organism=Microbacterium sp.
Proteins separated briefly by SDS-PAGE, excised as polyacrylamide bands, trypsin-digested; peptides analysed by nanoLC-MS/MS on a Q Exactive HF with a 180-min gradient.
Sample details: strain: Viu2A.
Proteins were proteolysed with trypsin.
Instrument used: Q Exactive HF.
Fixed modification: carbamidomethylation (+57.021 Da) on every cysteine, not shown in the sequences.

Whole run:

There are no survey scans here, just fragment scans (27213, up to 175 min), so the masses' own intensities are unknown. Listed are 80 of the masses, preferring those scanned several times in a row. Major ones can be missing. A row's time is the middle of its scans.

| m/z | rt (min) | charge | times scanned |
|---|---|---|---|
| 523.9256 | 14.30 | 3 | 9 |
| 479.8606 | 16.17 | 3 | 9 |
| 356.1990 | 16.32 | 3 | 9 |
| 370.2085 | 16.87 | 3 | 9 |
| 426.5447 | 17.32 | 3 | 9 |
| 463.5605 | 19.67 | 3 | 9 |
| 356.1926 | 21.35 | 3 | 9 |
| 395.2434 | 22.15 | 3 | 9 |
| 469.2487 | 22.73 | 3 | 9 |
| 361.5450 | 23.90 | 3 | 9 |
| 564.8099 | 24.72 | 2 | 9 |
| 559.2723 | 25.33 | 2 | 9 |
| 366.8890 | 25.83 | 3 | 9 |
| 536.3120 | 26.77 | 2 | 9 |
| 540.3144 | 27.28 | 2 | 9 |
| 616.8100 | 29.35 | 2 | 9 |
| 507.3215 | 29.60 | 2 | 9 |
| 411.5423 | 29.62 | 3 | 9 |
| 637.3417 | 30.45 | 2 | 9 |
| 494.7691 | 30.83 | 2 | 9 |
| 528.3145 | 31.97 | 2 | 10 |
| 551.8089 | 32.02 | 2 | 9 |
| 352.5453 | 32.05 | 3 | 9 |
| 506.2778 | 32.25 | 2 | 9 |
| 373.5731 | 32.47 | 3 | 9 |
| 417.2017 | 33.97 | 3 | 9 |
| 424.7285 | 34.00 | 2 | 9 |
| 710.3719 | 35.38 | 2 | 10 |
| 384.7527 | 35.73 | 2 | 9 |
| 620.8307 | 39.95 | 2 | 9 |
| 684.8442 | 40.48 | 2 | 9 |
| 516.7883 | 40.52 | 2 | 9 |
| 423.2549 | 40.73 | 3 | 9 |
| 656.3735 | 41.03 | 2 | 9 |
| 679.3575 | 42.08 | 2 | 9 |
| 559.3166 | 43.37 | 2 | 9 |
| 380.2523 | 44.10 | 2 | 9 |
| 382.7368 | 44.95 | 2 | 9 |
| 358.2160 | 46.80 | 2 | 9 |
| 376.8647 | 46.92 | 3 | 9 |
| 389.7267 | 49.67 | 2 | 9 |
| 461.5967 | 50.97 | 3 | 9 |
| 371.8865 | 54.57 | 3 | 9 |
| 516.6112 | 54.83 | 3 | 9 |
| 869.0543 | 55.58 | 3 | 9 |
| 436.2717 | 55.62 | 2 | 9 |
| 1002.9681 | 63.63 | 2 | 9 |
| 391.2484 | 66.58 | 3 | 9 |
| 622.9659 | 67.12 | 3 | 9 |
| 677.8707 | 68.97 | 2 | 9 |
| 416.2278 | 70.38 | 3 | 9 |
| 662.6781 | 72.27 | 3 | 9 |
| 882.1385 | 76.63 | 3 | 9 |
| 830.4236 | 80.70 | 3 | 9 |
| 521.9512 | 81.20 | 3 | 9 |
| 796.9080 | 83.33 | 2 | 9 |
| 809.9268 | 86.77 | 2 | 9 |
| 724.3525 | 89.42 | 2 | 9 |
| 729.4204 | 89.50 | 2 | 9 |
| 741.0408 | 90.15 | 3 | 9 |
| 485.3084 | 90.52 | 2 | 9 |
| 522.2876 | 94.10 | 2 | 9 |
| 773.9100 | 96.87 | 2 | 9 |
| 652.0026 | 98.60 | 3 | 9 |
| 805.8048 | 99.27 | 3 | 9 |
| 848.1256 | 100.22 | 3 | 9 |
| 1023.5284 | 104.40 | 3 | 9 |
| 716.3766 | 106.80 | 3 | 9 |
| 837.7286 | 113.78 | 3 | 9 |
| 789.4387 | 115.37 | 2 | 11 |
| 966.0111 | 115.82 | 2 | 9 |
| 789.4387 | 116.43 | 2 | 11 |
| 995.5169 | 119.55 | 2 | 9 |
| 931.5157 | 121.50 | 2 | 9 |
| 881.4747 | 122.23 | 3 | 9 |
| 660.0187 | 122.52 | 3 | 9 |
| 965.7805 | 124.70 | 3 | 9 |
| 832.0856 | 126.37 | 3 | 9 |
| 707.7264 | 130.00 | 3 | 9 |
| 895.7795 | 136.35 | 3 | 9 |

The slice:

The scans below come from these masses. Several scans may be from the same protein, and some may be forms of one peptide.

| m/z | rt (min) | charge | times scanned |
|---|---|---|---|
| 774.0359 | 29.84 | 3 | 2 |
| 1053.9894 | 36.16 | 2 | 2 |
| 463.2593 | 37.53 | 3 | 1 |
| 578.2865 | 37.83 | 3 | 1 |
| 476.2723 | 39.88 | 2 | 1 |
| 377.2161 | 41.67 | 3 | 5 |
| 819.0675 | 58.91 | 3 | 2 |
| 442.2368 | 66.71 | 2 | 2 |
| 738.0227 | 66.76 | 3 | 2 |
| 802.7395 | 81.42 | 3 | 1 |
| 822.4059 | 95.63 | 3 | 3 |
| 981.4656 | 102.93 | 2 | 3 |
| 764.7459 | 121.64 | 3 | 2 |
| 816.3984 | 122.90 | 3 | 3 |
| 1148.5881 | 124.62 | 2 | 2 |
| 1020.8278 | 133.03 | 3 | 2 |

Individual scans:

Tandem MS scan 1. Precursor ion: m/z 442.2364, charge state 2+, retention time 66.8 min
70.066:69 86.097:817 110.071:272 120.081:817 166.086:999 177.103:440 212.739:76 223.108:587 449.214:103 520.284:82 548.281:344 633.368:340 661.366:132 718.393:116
Peak identities:
166.086 y1 +F
223.108 y2 +G
449.214 b3 +YRE
548.281 b4 +V
661.366 b5 +I
718.393 b6 +G
633.368 a5
86.097 Imm-L/I
120.081 Imm-F
Proposed sequence: YREVIGF
Confidence in the match: firm

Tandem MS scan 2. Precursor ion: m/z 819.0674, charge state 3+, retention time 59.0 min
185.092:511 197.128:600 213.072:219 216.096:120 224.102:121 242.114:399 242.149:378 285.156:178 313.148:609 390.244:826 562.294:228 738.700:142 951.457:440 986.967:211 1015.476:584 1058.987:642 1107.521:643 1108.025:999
Peak identities:
390.244 y3 +KSR
562.294 y5 +GD
951.457 y17^2
986.967 y18^2 +A
1015.476 y19^2 +G
1058.987 y20^2 +S
1107.521 y21^2 +P
242.149 b3 +AAV
185.092 int. PS
197.128 int. VP
216.096 int. SGA
224.102 int. PSG-H2O
242.114 int. PSG
313.148 int. PSGA
1108.025 y21^2 13C
Proposed sequence: AAVPSGASTGAFEAYELRDGDKSR
Confidence in the match: good

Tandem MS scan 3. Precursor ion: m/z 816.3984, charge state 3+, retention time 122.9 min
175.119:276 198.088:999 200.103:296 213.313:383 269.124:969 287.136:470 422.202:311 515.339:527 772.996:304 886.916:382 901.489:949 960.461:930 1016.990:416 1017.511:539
Peak identities:
175.119 y1 +R
515.339 y4 +LRA
901.489 y8
886.916 y17^2
1016.990 y19^2 +LF
287.136 b4
960.461 b10
198.088 b3-H2O
269.124 b4-H2O
200.103 int. AQ
Proposed sequence: GASAQLFADVEAEAADAAEDLRAR
Confidence in the match: good

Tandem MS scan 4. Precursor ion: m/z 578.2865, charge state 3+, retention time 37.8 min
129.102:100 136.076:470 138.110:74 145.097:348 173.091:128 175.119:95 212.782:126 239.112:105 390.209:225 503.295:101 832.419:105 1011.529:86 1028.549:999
Peak identities:
175.119 y1 +R
390.209 y3 +SQ
503.295 y4 +L
832.419 y7 +SNQ
1028.549 y9 +PV
173.091 b2 +AT
1011.529 y9-NH3
145.097 a2
239.112 int. TH
136.076 Imm-Y
Proposed sequence: ATYMTHPVSNQLSQR
Confidence in the match: good

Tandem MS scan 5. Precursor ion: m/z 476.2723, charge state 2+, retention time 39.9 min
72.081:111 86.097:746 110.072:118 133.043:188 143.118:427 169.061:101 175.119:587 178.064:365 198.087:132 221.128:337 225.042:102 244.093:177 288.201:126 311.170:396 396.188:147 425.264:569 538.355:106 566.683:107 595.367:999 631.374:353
Peak identities:
175.119 y1 +R
425.264 y3 +LH
538.355 y4 +I
595.367 y5 +G
244.093 b3 +EGG
169.061 b2-H2O
396.188 b5-H2O
86.097 Imm-L/I
110.072 Imm-H
Proposed sequence: EGGIGILHR
Confidence in the match: firm

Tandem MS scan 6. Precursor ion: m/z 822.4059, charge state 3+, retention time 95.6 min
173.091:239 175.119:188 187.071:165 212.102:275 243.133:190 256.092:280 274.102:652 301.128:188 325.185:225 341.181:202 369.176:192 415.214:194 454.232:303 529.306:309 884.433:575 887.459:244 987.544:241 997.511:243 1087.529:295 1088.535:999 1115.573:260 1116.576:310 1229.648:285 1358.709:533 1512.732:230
Peak identities: -
Proposed sequence: unassigned

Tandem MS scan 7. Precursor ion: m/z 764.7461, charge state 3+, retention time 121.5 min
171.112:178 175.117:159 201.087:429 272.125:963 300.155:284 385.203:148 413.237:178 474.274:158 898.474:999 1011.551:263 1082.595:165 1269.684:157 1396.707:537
Peak identities:
175.117 y1 +R
474.274 y4 +EIG
898.474 y8
1011.551 y9 +I
1082.595 y10 +A
1396.707 y14
272.125 b3 +AAE
385.203 b4 +I
171.112 int. VA
201.087 int. AE
300.155 int. VAE
413.237 int. AEIV
Proposed sequence: AAEIVAEVLGADAAISLSHEIGR
Confidence in the match: good

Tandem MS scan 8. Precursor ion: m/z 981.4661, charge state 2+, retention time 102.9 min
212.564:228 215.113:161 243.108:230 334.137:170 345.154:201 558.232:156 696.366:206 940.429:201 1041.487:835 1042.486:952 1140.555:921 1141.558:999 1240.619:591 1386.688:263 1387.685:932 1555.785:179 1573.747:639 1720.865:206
Peak identities:
696.366 y6
940.429 y8 +ED
1041.487 y9 +T
1140.555 y10 +V
1386.688 y12 +FV
243.108 b4
558.232 b7-H2O
215.113 a4
334.137 int. FGE
1042.486 y9 13C
1141.558 y10 13C
Proposed sequence: GGGAFGEFVVTEDVSAYTR
Confidence in the match: good

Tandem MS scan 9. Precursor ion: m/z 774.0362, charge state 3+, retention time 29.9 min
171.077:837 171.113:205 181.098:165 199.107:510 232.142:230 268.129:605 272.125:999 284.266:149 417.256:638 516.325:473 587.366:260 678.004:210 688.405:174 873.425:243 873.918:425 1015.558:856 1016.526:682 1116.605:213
Peak identities:
232.142 y2 +GR
417.256 y4 +GK
516.325 y5 +V
587.366 y6 +A
688.405 y7 +T
1015.558 y10 +PET
1116.605 y11 +T
873.425 y17^2
171.077 b2-H2O
272.125 b3-H2O
171.113 int. AV
181.098 int. TP-H2O
199.107 int. TP
Proposed sequence: STTPTSPSTNDDTPETTAVGKGR
Confidence in the match: good

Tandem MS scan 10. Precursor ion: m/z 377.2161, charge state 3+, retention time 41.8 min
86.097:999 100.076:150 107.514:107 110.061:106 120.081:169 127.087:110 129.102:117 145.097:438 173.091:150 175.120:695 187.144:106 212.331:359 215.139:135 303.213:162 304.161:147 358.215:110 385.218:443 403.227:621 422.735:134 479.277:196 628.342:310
Peak identities:
175.120 y1 +R
304.161 y2 +E
403.227 y3 +V
385.218 b3 +RID
628.342 b6 +VGS
127.087 b2-NH3^2
86.097 Imm-L/I
Proposed sequence: RIDVGSVVER
Confidence in the match: firm

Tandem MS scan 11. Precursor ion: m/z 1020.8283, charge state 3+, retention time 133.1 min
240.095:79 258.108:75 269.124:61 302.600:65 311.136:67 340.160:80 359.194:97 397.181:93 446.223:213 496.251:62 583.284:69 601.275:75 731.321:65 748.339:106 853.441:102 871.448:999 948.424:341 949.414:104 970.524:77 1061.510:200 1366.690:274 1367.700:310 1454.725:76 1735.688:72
Peak identities:
359.194 y3 +PDK
446.223 y4 +S
871.448 y9
970.524 y10 +V
1366.690 y14
340.160 b3 +NPQ
601.275 b5 +NF
748.339 b6 +F
948.424 b8 +AE
1061.510 b9 +I
853.441 y9-H2O
731.321 b6-NH3
258.108 int. EQ
269.124 int. PGN
397.181 int. PGNQ
496.251 int. PGNQV
1367.700 y14 13C
Proposed sequence: NPQNFFAEIEQAAFSPGNQVPGTGISPDK
Confidence in the match: good

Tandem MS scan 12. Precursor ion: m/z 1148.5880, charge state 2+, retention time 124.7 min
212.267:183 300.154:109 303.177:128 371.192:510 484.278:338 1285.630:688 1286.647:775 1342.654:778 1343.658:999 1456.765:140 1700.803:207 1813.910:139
Peak identities:
303.177 y2 +QR
1285.630 y12
1342.654 y13 +G
300.154 b3 +AVE
371.192 b4 +A
484.278 b5 +I
1343.658 y13 13C
Proposed sequence: AVEAIIDELGPAIEGVEASEQR
Confidence in the match: good

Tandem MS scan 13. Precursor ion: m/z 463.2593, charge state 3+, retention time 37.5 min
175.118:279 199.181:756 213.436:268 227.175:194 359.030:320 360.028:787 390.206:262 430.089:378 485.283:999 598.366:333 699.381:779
Peak identities:
175.118 y1 +R
390.206 y3 +SQ
485.283 b5
598.366 b6 +I
Proposed sequence: RAGTVIATDISQR
Confidence in the match: good

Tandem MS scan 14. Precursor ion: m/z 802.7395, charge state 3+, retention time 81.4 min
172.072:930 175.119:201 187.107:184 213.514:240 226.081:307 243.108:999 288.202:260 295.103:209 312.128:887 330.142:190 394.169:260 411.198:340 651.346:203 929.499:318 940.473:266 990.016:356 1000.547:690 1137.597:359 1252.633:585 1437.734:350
Peak identities:
175.119 y1 +R
288.202 y2 +I
929.499 y8
1000.547 y9 +A
1137.597 y10 +H
1252.633 y11 +D
1437.734 y13 +NA
172.072 b2 +NG
243.108 b3 +A
330.142 b4 +S
226.081 b3-NH3
312.128 b4-H2O
411.198 b5-H2O
187.107 int. SV
Proposed sequence: NGASVVVNDLNADHANAVVEEIR
Confidence in the match: good

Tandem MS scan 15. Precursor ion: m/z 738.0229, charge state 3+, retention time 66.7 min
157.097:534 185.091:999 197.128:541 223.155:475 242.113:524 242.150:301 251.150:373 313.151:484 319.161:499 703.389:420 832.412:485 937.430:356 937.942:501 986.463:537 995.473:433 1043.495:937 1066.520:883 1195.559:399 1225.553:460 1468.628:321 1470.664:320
Relative to scan 2, this peptide measures about 243.13 Da lighter. Shared peaks include scan 2's b3. Shifted by that mass, divided by the ion's charge: that scan's y5 to 319.161 (y3 here), y20^2 to 937.430 (y18^2 here).
Peak identities:
319.161 y3 +GDK
832.412 y7
995.473 y8 +Y
1066.520 y9 +A
1195.559 y10 +E
1470.664 y13 +GAF
937.430 y18^2
242.150 b3 +AAV
242.113 int. PSG
313.151 int. PSGA
Proposed sequence: AAVPSGASTGAFEAYELRDGDK
Confidence in the match: good

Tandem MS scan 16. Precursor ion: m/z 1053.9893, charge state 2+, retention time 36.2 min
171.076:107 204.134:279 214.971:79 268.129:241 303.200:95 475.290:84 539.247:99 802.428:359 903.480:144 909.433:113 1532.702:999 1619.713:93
Against scan 9, this peptide measures about 213.12 Da lighter. Shifted by that mass: scan 9's y4 to 204.134 (y2 here), y5 to 303.200 (y3 here), y7 to 475.290 (y5 here), y10 to 802.428 (y8 here), y11 to 903.480 (y9 here).
Peak identities:
204.134 y2 +GK
303.200 y3 +V
475.290 y5 +TA
802.428 y8 +PET
903.480 y9 +T
1532.702 y15
1619.713 y16 +S
909.433 y18^2 +PT
171.076 b2-H2O
Proposed sequence: STTPTSPSTNDDTPETTAVGK
Confidence in the match: good

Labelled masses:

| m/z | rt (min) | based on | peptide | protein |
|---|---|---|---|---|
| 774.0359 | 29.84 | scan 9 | STTPTSPSTNDDTPETTAVGKGR | DUF3043 domain-containing protein (A0ACD4BAV9) |
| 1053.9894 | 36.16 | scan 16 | STTPTSPSTNDDTPETTAVGK | DUF3043 domain-containing protein (A0ACD4BAV9) |
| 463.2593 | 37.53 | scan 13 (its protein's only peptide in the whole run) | RAGTVIATDISQR | Methyltransferase (A0A4Y4B0F7) (rests on one peptide) |
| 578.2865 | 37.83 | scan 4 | ATYMTHPVSNQLSQR | Flagellar biosynthesis protein (A0AAD4A0D7) |
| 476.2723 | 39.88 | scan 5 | EGGIGILHR | guaB |
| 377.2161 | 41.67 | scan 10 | RIDVGSVVER | Flagellar biosynthesis protein (A0AAD4A0D7) |
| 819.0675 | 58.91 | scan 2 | AAVPSGASTGAFEAYELRDGDKSR | eno |
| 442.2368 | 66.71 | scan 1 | YREVIGF | Flagellar biosynthesis protein (A0AAD4A0D7) |
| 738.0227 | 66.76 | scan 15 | AAVPSGASTGAFEAYELRDGDK | eno |
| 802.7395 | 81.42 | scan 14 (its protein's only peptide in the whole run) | NGASVVVNDLNADHANAVVEEIR | SDR family oxidoreductase (A0AAD3X0J4) (rests on one peptide) |
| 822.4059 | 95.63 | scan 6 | unknown | - |
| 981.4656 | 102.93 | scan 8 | GGGAFGEFVVTEDVSAYTR | Catalase (A0ACD4B5A3) |
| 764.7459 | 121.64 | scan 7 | AAEIVAEVLGADAAISLSHEIGR | Hydantoinase (A0A4Y4B6H7) |
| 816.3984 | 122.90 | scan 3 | GASAQLFADVEAEAADAAEDLRAR | 2-oxoisovalerate dehydrogenase subunit alpha (A0AAD3X2B7) |
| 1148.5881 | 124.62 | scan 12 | AVEAIIDELGPAIEGVEASEQR | eno |
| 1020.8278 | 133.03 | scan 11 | NPQNFFAEIEQAAFSPGNQVPGTGISPDK | Catalase (A0ACD4B5A3) |

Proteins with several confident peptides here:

- Scans 1, 4 and 10: 3 peptides of Flagellar biosynthesis protein (F6W70_08915, A0AAD4A0D7, Microbacterium maritypicum). These scans cover residues 19-28, 75-89 and 332-338 of its 338 residues.
- Scans 2, 12 and 15: 3 peptides of Phosphopyruvate hydratase (eno, A0ACD4B373, Microbacterium maritypicum). These scans cover residues 35-58 and 67-88 of its 426 residues.
- Scans 8 and 11: 2 peptides of Catalase (NMQ05_17620, A0ACD4B5A3, Microbacterium maritypicum). These scans cover residues 57-75 and 299-327 of its 483 residues.
- Scans 9 and 16: 2 peptides of DUF3043 domain-containing protein (NMQ05_07265, A0ACD4BAV9, Microbacterium maritypicum). These scans cover residues 2-24 of its 190 residues.